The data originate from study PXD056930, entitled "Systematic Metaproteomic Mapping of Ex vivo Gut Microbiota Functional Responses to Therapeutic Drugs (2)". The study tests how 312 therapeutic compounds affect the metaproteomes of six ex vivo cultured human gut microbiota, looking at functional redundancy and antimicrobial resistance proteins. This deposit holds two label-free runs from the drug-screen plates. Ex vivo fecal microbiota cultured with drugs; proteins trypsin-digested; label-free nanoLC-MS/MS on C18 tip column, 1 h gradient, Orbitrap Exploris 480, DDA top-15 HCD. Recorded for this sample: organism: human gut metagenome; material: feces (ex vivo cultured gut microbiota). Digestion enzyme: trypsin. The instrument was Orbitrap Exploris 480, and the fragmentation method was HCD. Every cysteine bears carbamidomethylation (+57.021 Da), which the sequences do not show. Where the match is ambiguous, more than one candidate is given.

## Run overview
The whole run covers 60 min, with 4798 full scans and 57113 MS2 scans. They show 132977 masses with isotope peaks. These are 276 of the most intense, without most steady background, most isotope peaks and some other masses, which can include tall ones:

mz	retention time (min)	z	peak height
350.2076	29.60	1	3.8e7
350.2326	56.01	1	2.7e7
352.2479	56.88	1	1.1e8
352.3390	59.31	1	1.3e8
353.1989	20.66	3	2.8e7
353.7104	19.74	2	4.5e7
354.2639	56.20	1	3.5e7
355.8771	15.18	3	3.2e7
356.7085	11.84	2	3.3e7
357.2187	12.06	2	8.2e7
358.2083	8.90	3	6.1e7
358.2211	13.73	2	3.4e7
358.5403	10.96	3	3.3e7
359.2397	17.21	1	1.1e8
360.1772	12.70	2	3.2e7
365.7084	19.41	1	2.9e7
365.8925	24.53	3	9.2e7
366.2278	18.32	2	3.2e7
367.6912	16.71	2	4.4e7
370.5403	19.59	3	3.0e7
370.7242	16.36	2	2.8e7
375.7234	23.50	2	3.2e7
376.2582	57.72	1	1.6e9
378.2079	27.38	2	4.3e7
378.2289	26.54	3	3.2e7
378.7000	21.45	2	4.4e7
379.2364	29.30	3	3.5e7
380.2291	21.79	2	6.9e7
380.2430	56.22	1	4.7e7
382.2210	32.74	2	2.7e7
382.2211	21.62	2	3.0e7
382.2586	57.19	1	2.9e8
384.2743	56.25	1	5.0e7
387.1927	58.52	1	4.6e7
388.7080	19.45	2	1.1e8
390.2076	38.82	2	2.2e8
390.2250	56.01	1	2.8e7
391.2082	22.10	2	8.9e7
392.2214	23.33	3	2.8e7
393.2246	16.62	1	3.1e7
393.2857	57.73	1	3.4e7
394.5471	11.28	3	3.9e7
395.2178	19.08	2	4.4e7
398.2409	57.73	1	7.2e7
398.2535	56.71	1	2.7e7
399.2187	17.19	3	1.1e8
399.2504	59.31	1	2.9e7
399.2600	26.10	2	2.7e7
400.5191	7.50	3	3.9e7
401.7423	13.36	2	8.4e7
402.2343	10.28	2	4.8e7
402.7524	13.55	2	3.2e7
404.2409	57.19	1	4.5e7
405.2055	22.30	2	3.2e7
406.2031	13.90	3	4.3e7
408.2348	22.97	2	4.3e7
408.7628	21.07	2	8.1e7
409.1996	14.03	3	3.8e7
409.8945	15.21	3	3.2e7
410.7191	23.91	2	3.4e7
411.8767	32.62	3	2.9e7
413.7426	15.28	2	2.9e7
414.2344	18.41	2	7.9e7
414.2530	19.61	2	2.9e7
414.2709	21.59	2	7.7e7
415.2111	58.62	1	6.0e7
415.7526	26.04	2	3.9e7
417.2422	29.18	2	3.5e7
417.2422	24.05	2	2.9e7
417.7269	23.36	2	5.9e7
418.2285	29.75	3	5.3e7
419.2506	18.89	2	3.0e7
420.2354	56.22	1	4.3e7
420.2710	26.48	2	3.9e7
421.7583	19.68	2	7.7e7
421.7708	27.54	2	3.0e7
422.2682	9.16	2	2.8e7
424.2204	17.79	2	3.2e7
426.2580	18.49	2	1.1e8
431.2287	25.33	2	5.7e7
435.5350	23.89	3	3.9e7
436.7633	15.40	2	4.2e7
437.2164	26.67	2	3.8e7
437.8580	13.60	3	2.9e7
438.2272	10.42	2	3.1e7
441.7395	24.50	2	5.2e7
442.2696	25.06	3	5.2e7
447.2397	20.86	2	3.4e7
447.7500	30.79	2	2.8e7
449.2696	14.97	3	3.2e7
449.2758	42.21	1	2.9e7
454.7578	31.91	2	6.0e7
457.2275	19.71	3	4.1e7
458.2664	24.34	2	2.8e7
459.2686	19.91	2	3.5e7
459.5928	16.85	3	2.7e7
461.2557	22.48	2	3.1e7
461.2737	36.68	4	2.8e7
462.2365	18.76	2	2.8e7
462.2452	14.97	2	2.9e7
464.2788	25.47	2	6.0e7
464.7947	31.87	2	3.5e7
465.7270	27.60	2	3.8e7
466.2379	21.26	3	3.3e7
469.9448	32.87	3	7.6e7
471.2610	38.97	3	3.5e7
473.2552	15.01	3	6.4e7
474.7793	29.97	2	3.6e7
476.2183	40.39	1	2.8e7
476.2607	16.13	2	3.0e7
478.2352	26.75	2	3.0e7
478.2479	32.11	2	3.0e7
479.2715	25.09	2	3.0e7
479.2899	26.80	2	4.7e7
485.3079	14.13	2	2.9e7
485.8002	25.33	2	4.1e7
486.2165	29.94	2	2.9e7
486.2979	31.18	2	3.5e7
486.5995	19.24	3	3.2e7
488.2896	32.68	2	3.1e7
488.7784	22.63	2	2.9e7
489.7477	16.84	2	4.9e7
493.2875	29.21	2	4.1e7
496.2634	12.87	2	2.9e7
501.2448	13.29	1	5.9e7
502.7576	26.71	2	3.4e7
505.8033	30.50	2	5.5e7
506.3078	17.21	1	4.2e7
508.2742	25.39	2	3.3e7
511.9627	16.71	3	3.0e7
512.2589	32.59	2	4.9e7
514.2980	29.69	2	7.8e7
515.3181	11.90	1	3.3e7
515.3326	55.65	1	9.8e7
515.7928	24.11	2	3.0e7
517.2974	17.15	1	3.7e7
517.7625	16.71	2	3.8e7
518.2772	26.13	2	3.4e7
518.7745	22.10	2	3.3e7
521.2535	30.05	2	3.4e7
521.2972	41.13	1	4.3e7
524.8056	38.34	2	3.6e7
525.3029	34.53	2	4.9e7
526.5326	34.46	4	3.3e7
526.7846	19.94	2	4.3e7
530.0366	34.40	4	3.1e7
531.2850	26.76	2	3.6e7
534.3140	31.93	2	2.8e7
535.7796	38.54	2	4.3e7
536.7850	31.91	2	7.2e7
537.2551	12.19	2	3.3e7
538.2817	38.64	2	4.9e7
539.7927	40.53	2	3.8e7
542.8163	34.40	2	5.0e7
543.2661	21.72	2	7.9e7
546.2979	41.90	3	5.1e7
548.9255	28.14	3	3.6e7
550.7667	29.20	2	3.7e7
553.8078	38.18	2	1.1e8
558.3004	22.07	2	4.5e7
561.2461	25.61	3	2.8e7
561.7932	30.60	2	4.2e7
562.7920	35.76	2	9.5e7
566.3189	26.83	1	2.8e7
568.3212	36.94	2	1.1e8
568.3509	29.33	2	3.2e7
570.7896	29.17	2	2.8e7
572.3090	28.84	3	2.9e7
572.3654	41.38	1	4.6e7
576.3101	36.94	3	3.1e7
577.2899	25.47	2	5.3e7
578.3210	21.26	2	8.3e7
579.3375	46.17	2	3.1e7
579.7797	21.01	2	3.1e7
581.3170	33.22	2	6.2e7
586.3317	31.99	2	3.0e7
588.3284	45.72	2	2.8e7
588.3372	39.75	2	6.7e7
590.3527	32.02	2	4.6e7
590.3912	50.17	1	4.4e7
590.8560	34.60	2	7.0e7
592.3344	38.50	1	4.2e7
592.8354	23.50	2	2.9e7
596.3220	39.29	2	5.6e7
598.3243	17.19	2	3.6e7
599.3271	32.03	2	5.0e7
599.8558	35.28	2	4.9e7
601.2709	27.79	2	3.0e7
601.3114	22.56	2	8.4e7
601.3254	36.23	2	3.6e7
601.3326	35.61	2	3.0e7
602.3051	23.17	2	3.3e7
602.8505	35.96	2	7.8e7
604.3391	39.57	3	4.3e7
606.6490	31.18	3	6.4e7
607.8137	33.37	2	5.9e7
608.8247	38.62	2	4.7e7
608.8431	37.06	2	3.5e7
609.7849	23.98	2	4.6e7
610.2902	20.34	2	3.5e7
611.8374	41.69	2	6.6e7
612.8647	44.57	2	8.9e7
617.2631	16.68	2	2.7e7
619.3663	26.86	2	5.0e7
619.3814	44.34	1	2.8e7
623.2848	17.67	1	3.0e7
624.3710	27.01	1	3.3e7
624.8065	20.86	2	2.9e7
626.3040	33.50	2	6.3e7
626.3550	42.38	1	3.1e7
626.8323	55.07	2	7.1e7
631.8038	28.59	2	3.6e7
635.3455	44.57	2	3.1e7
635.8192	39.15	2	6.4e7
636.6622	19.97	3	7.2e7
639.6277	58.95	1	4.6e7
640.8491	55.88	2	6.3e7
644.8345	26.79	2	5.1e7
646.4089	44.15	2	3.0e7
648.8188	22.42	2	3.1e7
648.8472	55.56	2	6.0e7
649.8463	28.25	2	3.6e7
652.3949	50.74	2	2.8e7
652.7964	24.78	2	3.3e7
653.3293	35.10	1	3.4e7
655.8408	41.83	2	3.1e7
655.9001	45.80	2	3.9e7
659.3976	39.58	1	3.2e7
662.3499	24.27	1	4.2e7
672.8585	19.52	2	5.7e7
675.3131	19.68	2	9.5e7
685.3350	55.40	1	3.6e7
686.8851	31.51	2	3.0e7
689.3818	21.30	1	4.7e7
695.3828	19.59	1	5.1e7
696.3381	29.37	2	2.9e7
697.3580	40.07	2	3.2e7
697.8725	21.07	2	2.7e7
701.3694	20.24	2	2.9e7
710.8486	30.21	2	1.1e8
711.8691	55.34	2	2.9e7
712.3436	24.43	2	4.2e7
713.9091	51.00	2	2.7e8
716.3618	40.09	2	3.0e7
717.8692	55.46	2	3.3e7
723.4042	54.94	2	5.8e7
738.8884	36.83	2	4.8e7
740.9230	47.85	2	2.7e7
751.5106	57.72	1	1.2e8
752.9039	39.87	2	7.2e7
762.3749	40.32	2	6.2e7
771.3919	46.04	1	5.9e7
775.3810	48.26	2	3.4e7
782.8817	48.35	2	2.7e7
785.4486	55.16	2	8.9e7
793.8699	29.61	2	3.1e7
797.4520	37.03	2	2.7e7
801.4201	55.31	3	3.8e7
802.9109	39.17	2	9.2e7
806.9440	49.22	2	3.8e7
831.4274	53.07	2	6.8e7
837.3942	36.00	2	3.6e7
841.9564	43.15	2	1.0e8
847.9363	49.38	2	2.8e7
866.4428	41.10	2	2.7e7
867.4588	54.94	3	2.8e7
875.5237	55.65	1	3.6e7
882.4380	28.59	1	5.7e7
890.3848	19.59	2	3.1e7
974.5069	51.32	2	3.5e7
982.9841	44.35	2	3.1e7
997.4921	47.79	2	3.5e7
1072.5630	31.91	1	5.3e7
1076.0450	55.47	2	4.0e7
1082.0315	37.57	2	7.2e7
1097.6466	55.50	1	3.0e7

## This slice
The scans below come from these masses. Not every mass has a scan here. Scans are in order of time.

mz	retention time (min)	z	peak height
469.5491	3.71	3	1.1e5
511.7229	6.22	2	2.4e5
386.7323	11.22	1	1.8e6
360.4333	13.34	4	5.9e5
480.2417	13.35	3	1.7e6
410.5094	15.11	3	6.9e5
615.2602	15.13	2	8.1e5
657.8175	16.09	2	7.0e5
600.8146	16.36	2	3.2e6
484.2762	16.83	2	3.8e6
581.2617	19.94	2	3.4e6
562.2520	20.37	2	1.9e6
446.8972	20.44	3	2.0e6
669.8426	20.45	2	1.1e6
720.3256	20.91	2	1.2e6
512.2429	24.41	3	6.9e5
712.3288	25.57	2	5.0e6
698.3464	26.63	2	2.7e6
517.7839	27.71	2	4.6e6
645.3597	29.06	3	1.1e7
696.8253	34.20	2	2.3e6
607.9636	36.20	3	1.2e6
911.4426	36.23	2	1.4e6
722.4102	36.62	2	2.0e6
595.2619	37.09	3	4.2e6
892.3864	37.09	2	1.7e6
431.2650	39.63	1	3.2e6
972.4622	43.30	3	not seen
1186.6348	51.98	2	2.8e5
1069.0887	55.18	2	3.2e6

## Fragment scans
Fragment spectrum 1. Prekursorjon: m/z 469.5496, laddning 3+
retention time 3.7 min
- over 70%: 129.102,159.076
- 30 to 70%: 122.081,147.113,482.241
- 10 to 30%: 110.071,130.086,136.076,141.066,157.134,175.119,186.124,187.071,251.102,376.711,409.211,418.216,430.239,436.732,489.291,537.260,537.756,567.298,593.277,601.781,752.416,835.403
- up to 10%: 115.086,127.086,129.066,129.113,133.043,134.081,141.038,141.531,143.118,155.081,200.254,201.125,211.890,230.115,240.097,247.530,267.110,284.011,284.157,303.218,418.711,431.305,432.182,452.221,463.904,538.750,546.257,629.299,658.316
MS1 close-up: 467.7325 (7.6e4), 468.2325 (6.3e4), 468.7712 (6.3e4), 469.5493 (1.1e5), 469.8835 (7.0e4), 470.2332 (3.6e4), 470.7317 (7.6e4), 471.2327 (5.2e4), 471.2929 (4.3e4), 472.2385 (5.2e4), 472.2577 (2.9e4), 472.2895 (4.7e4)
Putative peptide: DAEQGACEDKKR (probable)
Ion assignments: 159.076 a2, 482.241 y8^2+, 537.756 y9-17^2+, 187.071 b2, 418.216 y6^2+, 175.119 y1, 409.211 y6-18^2+, 537.260 y9-18^2+, 601.781 y10-18^2+, 835.403 y6, 129.113 immonium R, 133.043 immonium C(cam), 546.257 y9^2+, 431.305 y3, 303.218 y2

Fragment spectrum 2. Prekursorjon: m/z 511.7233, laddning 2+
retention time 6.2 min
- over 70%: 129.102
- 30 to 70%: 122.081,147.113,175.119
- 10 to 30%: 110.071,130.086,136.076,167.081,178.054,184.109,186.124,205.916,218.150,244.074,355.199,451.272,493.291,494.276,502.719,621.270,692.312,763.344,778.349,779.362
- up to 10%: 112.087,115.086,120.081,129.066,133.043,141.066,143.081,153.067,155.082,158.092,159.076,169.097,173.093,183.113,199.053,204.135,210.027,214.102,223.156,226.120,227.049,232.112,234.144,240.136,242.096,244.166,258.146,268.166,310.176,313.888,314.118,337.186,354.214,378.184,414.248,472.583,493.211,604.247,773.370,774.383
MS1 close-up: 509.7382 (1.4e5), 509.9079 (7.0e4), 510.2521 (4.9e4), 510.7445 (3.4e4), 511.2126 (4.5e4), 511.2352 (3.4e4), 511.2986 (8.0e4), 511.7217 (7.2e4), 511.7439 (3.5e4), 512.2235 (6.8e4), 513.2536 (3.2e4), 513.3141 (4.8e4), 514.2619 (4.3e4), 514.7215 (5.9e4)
Putative peptide: QMAAQDCAK (confident)
Ion assignments: 129.102 y1-18, 147.113 y1, 763.344 y7, 130.086 y1-17, 692.312 y6, 502.719 precursor-18^2+, 621.270 y5, 218.150 y2, 314.118 b3-17, 493.211 y4, 133.043 immonium C(cam), 378.184 y3, 604.247 y5-17, 242.096 b2-18, 232.112 a2

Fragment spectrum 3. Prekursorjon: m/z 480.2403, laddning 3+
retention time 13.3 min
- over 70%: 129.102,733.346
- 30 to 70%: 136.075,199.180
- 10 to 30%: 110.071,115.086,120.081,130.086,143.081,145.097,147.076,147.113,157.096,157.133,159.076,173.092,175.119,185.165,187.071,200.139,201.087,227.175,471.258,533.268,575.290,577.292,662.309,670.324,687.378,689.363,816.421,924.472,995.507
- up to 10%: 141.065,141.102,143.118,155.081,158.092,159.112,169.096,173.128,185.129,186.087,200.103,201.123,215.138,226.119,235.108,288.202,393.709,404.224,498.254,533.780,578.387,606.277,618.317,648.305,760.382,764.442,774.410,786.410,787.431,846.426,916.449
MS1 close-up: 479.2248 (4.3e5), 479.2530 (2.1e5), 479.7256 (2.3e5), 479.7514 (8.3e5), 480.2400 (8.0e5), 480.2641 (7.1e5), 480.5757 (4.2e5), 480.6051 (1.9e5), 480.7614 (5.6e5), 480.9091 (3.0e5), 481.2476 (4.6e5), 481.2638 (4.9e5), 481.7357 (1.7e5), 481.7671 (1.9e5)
Putative peptide: VGESAACADKFRK (confident)
Ion assignments: 129.102 a2, 147.113 y1, 670.324 y12^2+, 577.292 y10^2+, 130.086 y1-17, 924.472 y7, 157.096 b2, 120.081 immonium F, 995.507 y8, 498.254 y8^2+, 764.442 y6, 533.780 y9^2+

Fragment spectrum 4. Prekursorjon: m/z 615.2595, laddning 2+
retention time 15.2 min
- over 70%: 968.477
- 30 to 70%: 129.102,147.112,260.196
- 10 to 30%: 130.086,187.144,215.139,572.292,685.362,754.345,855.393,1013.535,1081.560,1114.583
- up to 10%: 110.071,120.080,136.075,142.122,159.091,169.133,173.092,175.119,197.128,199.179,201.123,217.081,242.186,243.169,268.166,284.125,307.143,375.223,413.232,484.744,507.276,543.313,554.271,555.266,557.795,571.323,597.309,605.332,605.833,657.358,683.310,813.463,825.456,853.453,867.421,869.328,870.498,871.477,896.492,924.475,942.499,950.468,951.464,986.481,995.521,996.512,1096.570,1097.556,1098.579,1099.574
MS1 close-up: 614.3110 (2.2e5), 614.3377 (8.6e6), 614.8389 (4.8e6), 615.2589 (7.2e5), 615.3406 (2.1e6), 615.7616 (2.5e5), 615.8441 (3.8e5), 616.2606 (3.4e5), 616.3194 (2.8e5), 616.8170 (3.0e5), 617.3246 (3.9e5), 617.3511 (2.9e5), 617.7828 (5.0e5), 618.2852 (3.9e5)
Putative peptide: KMTGAGMMDCK (probable)
Ion assignments: 147.112 y1, 129.102 y1-18, 130.086 y1-17, 307.143 y2, 869.328 y8
Looks chimeric with: ITAERNPADLK [z=2] - 215.139 b2, 260.196 y2, 375.223 y3, 543.313 y5, 571.323 b5, 657.358 y6, 685.362 b6, 813.463 y7, 853.453 b8, 942.499 y8, 968.477 b9, 1013.535 y9, 1081.560 b10, 1114.583 y10

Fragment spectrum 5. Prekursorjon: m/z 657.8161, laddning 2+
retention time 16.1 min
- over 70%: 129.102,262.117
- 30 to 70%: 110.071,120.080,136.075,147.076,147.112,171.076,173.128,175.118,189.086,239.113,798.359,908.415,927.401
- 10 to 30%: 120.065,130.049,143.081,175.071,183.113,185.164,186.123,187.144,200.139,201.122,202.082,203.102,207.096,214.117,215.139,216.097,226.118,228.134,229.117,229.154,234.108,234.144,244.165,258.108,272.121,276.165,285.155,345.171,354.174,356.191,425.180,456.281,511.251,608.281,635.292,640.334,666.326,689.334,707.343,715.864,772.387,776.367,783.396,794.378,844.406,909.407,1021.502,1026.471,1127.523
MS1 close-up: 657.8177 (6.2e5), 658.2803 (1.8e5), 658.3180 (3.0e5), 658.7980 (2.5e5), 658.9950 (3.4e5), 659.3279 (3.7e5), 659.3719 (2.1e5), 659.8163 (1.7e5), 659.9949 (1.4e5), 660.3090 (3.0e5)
Putative peptide: HTPGNTVSNLSST (confident)
Ion assignments: 908.415 b9, 239.113 b2, 110.071 immonium H, 189.086 y2-18, 207.096 y2, 608.281 b6, 120.065 y1, 707.343 b7, 689.334 b7-18, 1021.502 b10, 794.378 b8, 345.171 b7-18^2+, 776.367 b8-18, 354.174 b7^2+, 511.251 b10^2+

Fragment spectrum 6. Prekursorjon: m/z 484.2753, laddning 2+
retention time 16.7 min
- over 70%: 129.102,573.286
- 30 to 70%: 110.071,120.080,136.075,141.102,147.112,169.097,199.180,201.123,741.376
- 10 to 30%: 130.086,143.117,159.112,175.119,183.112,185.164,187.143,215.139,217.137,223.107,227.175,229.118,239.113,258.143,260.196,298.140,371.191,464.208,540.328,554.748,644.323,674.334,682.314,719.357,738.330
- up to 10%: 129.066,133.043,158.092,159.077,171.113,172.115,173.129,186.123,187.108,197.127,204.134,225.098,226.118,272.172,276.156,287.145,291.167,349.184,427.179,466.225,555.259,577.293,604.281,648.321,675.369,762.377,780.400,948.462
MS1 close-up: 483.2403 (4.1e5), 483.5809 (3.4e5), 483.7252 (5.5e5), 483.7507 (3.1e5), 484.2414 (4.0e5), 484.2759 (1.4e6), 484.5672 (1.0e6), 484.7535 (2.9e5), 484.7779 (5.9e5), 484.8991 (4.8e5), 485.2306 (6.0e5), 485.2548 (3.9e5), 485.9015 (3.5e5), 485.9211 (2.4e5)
Putative peptide: ILPAPAEEK (confident)
Ion assignments: 129.102 y1-18, 573.286 y5, 199.180 a2, 147.112 y1, 741.376 y7, 130.086 y1-17, 371.191 y7^2+, 644.323 y6, 227.175 b2, 298.140 int(PAE), 258.143 y2-18, 427.179 int(PAEE), 276.156 y2, 287.145 y5^2+, 466.225 int(PAPAE)

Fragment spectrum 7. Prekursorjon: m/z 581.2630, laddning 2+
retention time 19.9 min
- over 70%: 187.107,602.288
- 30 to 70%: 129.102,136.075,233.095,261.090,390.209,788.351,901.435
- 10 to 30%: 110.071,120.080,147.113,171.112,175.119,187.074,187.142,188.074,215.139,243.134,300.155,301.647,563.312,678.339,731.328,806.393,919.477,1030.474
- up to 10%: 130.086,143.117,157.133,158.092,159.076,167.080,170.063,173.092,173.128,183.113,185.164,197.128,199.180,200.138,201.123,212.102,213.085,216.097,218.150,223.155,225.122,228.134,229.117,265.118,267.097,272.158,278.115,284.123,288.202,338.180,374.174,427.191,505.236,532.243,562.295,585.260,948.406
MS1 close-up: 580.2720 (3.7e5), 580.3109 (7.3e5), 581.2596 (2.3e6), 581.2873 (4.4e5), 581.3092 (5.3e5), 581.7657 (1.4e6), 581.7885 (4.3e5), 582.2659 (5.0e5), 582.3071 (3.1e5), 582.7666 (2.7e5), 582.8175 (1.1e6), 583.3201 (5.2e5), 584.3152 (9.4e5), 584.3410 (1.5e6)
Putative peptide: MELGEPDASGR (confident)
Ion assignments: 602.288 y6, 261.090 b2, 788.351 y8, 901.435 y9, 233.095 a2, 390.209 y4, 215.139 int(EL-28), 175.119 y1, 171.112 int(LG), 1030.474 y10, 300.155 int(ELG), 731.328 y7, 301.647 y6^2+, 243.134 int(EL), 159.076 int(AS), 143.117 int(LG-28), 505.236 y5, 225.122 int(EL-18), 585.260 y6-17, 374.174 b3, 284.123 int(GEP), 216.097 int(ASG), 158.092 y1-17, 213.085 int(PD)

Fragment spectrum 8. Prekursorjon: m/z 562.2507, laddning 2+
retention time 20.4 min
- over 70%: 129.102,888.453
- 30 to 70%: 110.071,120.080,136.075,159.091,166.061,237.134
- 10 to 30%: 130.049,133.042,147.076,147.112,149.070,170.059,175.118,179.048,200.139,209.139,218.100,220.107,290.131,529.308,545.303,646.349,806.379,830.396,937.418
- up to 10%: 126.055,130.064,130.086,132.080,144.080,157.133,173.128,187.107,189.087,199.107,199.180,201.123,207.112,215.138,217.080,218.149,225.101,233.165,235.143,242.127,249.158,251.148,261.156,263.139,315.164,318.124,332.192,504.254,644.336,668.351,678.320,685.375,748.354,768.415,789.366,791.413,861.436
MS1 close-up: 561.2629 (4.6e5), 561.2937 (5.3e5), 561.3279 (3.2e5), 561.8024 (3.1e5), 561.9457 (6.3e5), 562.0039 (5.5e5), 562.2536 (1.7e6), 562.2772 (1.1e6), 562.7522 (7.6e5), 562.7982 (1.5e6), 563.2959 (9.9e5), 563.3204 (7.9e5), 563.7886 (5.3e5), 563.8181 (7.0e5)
Putative peptide: WMCTGGVNAK (probable)
Ion assignments: 129.102 y1-18, 159.091 immonium W, 806.379 y8, 147.112 y1, 290.131 a2, 937.418 y9, 646.349 y7, 545.303 y6, 133.042 immonium C(cam), 200.139 y2-18, 332.192 y3, 201.123 y2-17, 130.086 y1-17, 218.149 y2, 318.124 b2, 315.164 y3-17

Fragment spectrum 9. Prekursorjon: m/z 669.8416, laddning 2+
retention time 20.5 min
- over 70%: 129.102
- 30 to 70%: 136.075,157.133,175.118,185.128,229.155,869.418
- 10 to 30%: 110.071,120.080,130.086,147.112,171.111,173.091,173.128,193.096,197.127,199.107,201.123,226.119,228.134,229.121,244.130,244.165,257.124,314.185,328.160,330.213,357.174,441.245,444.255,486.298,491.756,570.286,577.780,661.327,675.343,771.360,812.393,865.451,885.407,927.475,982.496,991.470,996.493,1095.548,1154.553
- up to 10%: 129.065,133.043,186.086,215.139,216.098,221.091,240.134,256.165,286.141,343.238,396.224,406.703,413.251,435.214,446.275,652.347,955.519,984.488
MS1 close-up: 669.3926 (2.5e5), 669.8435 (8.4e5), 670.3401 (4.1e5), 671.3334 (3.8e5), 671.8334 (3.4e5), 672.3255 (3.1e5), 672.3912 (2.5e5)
Putative peptide: AIGDIGHNDSIAR (confident)
Ion assignments: 157.133 a2, 869.418 y8, 175.118 y1, 185.128 b2, 1154.553 y11, 357.174 b4, 110.071 immonium H, 577.780 y11^2+, 982.496 y9, 675.343 y6, 812.393 y7, 661.327 precursor-17^2+, 491.756 y9^2+, 435.214 y8^2+, 446.275 y4, 406.703 y7^2+, 286.141 int(IGD)

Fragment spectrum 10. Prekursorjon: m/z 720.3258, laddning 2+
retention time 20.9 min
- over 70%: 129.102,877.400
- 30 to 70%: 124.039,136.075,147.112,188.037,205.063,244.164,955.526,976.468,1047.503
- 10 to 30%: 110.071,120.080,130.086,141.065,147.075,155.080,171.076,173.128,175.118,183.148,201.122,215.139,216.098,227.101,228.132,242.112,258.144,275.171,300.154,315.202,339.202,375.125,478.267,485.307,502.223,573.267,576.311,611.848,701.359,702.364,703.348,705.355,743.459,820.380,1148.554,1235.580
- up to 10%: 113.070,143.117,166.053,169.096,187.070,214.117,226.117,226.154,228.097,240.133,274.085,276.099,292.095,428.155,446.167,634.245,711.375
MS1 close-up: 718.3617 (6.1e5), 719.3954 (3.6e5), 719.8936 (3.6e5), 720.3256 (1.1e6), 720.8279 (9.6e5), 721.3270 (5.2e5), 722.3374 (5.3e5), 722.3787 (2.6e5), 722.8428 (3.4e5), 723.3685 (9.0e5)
Putative peptide: GM(ox)STAVGDEGGFAPK (confident)
Ion assignments: 877.400 y9, 129.102 y1-18, 244.164 y2, 976.468 y10, 205.063 b2, 1047.503 y11, 147.112 y1, 1235.580 y13, 315.202 y3, 705.355 y7, 576.311 y6, 120.080 immonium F, 1148.554 y12, 130.086 y1-17, 141.065 b2-64, 820.380 y8, 228.132 int(AVG), 446.167 b5-18, 292.095 b3, 228.097 b3-64, 226.154 y2-18, 274.085 b3-18

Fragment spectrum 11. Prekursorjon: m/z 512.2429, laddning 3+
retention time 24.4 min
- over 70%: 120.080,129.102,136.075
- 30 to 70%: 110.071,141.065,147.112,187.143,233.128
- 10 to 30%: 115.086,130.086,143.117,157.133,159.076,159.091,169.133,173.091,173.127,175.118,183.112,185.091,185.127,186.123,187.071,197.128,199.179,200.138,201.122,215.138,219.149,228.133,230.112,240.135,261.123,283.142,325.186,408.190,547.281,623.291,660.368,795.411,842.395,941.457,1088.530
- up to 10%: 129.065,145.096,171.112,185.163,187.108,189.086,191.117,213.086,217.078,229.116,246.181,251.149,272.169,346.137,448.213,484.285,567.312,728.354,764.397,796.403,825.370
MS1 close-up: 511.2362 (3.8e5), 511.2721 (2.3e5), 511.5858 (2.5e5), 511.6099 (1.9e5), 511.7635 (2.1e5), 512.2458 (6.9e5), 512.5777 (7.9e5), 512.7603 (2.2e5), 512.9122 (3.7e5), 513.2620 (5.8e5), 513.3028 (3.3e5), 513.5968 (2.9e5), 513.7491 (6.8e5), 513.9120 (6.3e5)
Putative peptide: ADPYFVNDETHVK (confident)
Ion assignments: 120.080 immonium F, 129.102 y1-18, 136.075 immonium Y, 110.071 immonium H, 147.112 y1, 159.076 a2, 187.071 b2, 842.395 y7, 130.086 y1-17, 408.190 int(PYF), 1088.530 y9, 941.457 y8, 246.181 y2, 728.354 y6, 484.285 y4, 825.370 y7-17

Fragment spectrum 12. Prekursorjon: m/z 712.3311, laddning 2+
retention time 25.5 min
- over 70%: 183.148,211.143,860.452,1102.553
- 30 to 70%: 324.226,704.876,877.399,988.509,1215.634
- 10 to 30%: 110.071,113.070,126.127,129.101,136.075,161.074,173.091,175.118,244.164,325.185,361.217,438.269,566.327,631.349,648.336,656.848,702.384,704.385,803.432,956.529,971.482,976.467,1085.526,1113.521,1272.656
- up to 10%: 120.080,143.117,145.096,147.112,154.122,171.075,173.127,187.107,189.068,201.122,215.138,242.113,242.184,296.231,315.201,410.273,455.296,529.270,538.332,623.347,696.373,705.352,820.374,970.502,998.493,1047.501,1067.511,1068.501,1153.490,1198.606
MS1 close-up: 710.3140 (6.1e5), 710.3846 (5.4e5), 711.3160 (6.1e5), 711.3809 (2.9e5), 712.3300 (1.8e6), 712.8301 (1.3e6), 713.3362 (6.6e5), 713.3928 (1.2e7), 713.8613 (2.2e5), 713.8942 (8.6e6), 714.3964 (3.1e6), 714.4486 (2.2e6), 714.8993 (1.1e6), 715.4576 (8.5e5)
Relative to scan 10, this peptide measures about 15.99 Da lighter. Recurring here: that scan's y1, y2, y3, y7, y8, y9, y10 and y11. Moved by the same mass: scan 10's b2 to 189.068.
Putative peptide: GMSTAVGDEGGFAPK (probable)
Ion assignments: 877.399 y9, 129.101 y1-18, 244.164 y2, 976.467 y10, 161.074 a2, 1047.501 y11, 147.112 y1, 189.068 b2, 705.352 y7, 120.080 immonium F, 315.201 y3, 820.374 y8

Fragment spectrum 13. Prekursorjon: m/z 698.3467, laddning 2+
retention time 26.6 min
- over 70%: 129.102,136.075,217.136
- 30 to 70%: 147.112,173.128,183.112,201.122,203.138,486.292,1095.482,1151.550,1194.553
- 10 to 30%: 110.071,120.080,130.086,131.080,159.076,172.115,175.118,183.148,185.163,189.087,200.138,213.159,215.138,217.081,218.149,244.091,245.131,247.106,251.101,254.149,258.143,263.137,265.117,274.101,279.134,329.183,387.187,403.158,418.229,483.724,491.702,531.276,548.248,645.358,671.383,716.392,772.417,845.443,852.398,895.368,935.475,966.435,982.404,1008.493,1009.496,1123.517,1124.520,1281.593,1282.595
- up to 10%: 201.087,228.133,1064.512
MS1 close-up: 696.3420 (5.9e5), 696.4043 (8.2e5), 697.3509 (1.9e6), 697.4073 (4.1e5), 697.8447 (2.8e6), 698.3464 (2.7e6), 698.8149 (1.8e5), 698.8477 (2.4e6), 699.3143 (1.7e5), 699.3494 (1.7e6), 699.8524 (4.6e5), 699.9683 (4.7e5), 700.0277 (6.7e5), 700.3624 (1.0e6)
Putative peptide: MLSEYTGQPLEK (probable)
Ion assignments: 217.136 a2, 136.075 immonium Y, 129.102 y1-18, 486.292 y4, 1151.550 y10, 147.112 y1, 935.475 y8, 245.131 b2, 772.417 y7, 671.383 y6, 130.086 y1-17, 258.143 y2-18, 1064.512 y9

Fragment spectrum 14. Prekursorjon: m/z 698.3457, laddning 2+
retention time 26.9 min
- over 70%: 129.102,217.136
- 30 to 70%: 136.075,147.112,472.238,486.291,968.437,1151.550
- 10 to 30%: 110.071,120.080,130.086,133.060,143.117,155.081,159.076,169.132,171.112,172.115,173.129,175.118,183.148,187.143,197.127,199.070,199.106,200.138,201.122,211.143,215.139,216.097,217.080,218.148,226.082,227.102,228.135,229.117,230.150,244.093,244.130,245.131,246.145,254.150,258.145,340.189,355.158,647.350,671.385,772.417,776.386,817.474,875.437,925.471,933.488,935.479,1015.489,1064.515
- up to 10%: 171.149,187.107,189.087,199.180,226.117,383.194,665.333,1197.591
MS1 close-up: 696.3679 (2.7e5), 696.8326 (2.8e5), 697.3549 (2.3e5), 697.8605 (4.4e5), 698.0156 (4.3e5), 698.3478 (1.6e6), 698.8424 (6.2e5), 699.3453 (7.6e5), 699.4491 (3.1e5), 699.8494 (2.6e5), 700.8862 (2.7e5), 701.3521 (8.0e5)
The same precursor as scan 13 and at about the same time. Shared peaks include that scan's b2, y1, y4, y7, y8, y9 and y10.
Putative peptide: MLSEYTGQPLEK (confident)
Ion assignments: 129.102 y1-18, 217.136 a2, 486.291 y4, 136.075 immonium Y, 1151.550 y10, 147.112 y1, 935.479 y8, 245.131 b2, 772.417 y7, 130.086 y1-17, 1064.515 y9, 258.145 y2-18

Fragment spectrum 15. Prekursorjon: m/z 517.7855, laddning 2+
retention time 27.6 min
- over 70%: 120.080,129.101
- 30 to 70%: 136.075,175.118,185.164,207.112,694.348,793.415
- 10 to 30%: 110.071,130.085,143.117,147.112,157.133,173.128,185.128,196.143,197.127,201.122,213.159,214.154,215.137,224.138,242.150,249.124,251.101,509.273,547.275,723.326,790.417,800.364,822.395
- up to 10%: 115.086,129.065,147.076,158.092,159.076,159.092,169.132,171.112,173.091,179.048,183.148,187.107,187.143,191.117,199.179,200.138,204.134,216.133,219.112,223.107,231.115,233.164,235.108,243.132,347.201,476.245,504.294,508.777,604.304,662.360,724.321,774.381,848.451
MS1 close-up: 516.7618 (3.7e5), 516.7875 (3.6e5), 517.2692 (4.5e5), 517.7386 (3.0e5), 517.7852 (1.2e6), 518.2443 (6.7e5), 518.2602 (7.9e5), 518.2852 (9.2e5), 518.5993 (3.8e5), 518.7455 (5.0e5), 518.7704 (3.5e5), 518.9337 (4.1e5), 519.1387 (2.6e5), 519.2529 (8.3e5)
Putative peptide: QLVFAEATR (confident)
Ion assignments: 120.080 immonium F, 694.348 y6, 175.118 y1, 793.415 y7, 214.154 a2, 547.275 y5, 224.138 b2-18, 509.273 precursor-17^2+, 242.150 b2, 476.245 y4, 508.777 precursor-18^2+, 158.092 y1-17, 347.201 y3

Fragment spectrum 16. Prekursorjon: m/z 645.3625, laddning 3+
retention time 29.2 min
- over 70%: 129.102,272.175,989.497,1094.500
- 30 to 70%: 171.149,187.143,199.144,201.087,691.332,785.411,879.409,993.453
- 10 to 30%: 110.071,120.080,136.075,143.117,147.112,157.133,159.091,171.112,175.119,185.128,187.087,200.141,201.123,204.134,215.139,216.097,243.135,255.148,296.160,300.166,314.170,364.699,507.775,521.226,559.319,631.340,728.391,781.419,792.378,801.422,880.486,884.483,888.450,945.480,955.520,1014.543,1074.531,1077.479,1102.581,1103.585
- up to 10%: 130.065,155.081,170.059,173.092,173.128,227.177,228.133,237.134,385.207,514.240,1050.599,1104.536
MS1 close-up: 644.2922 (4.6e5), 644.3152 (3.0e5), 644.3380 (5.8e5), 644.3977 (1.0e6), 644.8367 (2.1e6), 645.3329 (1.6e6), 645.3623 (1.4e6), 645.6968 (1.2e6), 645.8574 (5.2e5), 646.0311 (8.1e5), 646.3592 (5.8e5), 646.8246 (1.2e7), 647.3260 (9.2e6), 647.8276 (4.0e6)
Putative peptide: EKPQVAQVVAVGPGGVVDGK (probable)
Ion assignments: 129.102 y1-18, 785.411 y9, 728.391 y8, 880.486 b8, 147.112 y1, 781.419 b7, 364.699 y8^2+, 955.520 y11, 631.340 y7, 204.134 y2, 884.483 y10, 1050.599 b10

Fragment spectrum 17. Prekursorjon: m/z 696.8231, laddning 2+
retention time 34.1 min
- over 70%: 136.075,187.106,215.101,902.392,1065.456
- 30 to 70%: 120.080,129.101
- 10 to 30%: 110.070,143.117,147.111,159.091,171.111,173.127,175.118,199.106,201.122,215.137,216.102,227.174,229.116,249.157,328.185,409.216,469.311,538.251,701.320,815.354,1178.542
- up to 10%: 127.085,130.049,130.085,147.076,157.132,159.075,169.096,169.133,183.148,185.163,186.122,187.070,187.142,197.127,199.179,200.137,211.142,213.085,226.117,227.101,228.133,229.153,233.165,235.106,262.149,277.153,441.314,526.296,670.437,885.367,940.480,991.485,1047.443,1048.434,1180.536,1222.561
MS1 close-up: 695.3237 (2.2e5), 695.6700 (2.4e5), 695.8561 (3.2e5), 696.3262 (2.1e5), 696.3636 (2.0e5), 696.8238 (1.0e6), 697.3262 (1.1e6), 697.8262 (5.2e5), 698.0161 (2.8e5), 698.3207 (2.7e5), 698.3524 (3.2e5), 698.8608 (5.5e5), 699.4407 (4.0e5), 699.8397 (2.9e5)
Putative peptide: DVLYSNYEFSR (confident)
Ion assignments: 187.106 a2, 902.392 y7, 215.101 b2, 1065.456 y8, 136.075 immonium Y, 120.080 immonium F, 1178.542 y9, 175.118 y1, 249.157 int(LY-28), 328.185 b3, 701.320 y5, 409.216 y3, 216.102 b2 isotope, 277.153 int(LY), 262.149 y2, 1048.434 y8-17, 885.367 y7-17, 235.106 int(FS), 1047.443 y8-18

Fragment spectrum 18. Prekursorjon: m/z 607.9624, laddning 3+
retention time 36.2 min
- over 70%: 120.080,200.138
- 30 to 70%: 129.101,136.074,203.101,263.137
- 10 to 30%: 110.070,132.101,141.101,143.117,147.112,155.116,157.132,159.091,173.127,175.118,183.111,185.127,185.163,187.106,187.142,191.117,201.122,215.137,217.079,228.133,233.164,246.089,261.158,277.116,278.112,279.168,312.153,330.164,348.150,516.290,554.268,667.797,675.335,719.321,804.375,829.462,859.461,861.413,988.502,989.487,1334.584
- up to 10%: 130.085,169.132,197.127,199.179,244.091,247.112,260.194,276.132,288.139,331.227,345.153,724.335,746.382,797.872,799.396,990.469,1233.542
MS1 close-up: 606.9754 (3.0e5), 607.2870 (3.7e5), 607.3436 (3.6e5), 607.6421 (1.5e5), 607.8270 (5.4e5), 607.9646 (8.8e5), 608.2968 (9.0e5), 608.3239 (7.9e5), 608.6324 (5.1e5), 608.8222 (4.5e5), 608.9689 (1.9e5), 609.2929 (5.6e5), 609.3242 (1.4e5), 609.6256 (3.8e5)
Putative peptide: NIFLTDEQWENERK (confident)
Ion assignments: 200.138 a2, 120.080 immonium F, 129.101 y1-18, 228.133 b2, 147.112 y1, 312.153 int(LTD-18), 861.413 y6, 159.091 immonium W, 330.164 int(LTD), 1334.584 y10, 667.797 y10^2+, 675.335 y5, 130.085 y1-17, 724.335 y11^2+, 1233.542 y9, 797.872 y12^2+

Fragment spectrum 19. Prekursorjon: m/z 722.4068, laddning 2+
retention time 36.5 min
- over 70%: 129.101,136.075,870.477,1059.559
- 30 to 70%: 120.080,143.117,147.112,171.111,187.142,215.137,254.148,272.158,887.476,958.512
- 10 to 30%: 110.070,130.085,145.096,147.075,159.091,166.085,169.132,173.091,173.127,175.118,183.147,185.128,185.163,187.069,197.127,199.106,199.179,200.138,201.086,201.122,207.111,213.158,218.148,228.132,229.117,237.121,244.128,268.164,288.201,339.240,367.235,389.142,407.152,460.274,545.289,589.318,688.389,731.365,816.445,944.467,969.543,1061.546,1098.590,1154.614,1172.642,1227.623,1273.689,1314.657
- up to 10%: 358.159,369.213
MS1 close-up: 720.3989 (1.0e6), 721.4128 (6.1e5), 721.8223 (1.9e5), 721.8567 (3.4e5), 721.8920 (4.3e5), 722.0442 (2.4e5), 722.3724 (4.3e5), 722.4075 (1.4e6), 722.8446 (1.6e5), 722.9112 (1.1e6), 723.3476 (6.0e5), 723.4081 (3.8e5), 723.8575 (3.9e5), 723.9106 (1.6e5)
Putative peptide: VATLTAAQVEEIAK (confident)
Ion assignments: 129.101 y1-18, 1059.559 y10, 171.111 b2, 958.512 y9, 887.476 y8, 272.158 b3, 254.148 b3-18, 143.117 a2, 147.112 y1, 201.122 y2-17, 688.389 y6, 218.148 y2, 200.138 y2-18, 816.445 y7, 130.085 y1-17, 1172.642 y11, 589.318 y5, 460.274 y4, 1273.689 y12, 244.128 int(TAA), 367.235 b4-18, 358.159 int(VEE)

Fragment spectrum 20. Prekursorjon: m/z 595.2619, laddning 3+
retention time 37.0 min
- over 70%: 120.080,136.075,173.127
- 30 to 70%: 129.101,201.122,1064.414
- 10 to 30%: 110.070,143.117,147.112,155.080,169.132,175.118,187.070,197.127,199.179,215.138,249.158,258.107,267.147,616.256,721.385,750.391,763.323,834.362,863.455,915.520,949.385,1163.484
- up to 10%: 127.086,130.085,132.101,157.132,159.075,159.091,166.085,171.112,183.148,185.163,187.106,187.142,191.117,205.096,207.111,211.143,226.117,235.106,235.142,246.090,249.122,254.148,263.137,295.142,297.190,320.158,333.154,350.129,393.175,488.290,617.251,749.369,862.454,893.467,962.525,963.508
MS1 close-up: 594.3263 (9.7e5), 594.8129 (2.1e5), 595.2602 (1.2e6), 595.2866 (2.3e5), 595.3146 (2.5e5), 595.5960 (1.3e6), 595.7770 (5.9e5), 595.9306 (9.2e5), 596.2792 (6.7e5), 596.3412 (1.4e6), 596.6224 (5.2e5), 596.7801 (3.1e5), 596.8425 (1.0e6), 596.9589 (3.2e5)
Putative peptide: SLADAYVDDAFGSCHR (confident)
Ion assignments: 173.127 a2, 136.075 immonium Y, 120.080 immonium F, 201.122 b2, 1064.414 y9, 616.256 y5, 763.323 y6, 258.107 int(ADA), 1163.484 y10, 834.362 y7, 175.118 y1, 110.070 immonium H, 949.385 y8, 187.070 int(AD), 235.106 int(AY), 207.111 int(AY-28), 235.142 int(YV-28), 159.075 int(AD-28), 350.129 int(DAY), 205.096 int(FG), 263.137 int(YV), 254.148 b3-18

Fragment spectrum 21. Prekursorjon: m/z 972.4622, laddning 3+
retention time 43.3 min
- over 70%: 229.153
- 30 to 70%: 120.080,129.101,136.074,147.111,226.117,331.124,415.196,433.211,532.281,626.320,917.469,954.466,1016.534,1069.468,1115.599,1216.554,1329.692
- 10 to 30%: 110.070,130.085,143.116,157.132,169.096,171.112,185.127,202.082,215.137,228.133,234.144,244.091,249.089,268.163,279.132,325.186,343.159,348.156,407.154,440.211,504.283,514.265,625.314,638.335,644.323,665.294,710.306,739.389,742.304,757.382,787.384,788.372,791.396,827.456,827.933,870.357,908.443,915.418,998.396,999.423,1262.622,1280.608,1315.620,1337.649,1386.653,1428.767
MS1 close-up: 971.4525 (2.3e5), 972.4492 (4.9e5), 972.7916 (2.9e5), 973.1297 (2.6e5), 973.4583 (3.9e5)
Putative peptide: AITM(ox)VPQDSQADQQAVFDYCVANISK (probable)
Ion assignments: 120.080 immonium F, 136.074 immonium Y, 1216.554 y10, 532.281 b5, 129.101 y1-18, 1069.468 y9, 954.466 y8, 433.211 b4, 415.196 b4-18, 147.111 y1, 331.124 int(QDS), 1315.620 y11, 504.283 a5, 234.144 y2, 1386.653 y12, 325.186 int(VPQ), 185.127 b2, 440.211 int(VPQD), 348.156 int(TM(ox)V), 739.389 b7-18, 268.163 b3-18, 157.132 a2, 130.085 y1-17, 757.382 b7, 791.396 y7, 514.265 b5-18

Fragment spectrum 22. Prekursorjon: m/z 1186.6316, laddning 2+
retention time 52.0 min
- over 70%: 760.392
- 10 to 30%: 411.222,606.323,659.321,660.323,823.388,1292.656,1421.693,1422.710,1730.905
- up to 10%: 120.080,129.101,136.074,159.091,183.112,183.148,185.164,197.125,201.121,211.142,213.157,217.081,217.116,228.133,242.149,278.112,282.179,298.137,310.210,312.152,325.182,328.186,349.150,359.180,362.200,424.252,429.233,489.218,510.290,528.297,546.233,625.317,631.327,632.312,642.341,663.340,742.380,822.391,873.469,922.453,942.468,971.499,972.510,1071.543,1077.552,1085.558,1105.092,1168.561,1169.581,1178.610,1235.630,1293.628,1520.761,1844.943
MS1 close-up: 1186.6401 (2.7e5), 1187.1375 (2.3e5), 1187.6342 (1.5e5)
Putative peptide: VIDTVNPIVEGGTGFIPGPFGTGK (confident)
Ion assignments: 760.392 y8, 1730.905 y18, 1292.656 y14, 411.222 b4-18, 1421.693 y15, 606.323 y6, 1520.761 y16, 429.233 b4, 213.157 b2, 873.469 y9, 510.290 b5-18, 742.380 y8-18, 325.182 int(NPI), 642.341 b6, 183.148 int(PI-28), 120.080 immonium F, 185.164 a2, 362.200 y4, 328.186 b3, 211.142 int(PI), 1844.943 y19, 1235.630 y13, 129.101 y1-18, 424.252 int(VNPI), 528.297 b5, 310.210 int(PIV), 217.081 int(DT), 972.510 y20^2+, 201.121 int(TV), 183.112 int(TV-18), 1077.552 y11, 1178.610 y12, 625.317 b6-17, 1071.543 y22-18^2+, 663.340 y7

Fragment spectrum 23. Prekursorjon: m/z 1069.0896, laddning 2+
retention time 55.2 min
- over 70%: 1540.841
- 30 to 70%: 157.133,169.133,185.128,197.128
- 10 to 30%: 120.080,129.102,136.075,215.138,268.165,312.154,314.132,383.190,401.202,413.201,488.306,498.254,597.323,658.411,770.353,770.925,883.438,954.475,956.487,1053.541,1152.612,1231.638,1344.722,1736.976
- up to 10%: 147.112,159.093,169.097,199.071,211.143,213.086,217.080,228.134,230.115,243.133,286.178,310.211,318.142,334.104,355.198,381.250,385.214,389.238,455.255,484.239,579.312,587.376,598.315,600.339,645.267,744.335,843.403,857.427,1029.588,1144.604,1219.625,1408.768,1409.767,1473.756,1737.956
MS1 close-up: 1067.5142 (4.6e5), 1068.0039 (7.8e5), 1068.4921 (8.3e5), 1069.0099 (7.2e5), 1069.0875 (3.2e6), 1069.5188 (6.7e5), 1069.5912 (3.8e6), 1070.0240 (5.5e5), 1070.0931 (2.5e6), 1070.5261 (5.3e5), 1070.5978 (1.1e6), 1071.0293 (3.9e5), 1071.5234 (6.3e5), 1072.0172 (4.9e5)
Putative peptide: AITDPVPVLSDEEIAVVLEK (confident)
Ion assignments: 1540.841 y14, 169.133 int(PV-28), 157.133 a2, 185.128 b2, 197.128 int(PV), 1231.638 y11, 597.323 b6, 770.925 y14^2+, 1344.722 y12, 498.254 b5, 401.202 b4, 268.165 b3-18, 383.190 b4-18, 129.102 y1-18, 314.132 int(TDP), 312.154 int(DPV), 1736.976 y16, 488.306 y4, 413.201 int(TDPV), 215.138 int(IT), 658.411 y6, 147.112 y1, 310.211 int(PVL), 579.312 b6-18, 389.238 y3, 1144.604 y10, 286.178 b3, 213.086 int(DP), 1029.588 y9, 243.133 int(EI), 1219.625 b12-18, 199.071 int(TD-18), 587.376 y5, 217.080 int(TD)

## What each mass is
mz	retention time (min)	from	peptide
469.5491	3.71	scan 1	DAEQGACEDKKR
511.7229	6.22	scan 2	QMAAQDCAK
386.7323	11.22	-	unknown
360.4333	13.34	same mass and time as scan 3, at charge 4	VGESAACADKFRK
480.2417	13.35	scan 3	VGESAACADKFRK
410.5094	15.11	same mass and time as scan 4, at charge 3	KMTGAGMMDCK
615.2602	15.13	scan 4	KMTGAGMMDCK
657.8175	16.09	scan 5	HTPGNTVSNLSST
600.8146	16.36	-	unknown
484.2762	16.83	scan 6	ILPAPAEEK
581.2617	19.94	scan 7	MELGEPDASGR
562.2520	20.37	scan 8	WMCTGGVNAK
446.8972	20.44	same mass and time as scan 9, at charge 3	AIGDIGHNDSIAR
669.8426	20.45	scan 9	AIGDIGHNDSIAR
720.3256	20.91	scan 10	GM(ox)STAVGDEGGFAPK
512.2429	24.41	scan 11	ADPYFVNDETHVK
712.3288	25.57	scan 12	GMSTAVGDEGGFAPK
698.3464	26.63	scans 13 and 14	MLSEYTGQPLEK
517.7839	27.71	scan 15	QLVFAEATR
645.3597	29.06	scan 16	EKPQVAQVVAVGPGGVVDGK
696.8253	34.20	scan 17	DVLYSNYEFSR
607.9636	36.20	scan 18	NIFLTDEQWENERK
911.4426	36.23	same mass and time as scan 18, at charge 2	NIFLTDEQWENERK
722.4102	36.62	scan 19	VATLTAAQVEEIAK
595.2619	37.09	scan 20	SLADAYVDDAFGSCHR
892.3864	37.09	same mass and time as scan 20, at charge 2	SLADAYVDDAFGSCHR
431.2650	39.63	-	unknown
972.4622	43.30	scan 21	AITM(ox)VPQDSQADQQAVFDYCVANISK
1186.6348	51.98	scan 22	VIDTVNPIVEGGTGFIPGPFGTGK
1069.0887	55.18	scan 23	AITDPVPVLSDEEIAVVLEK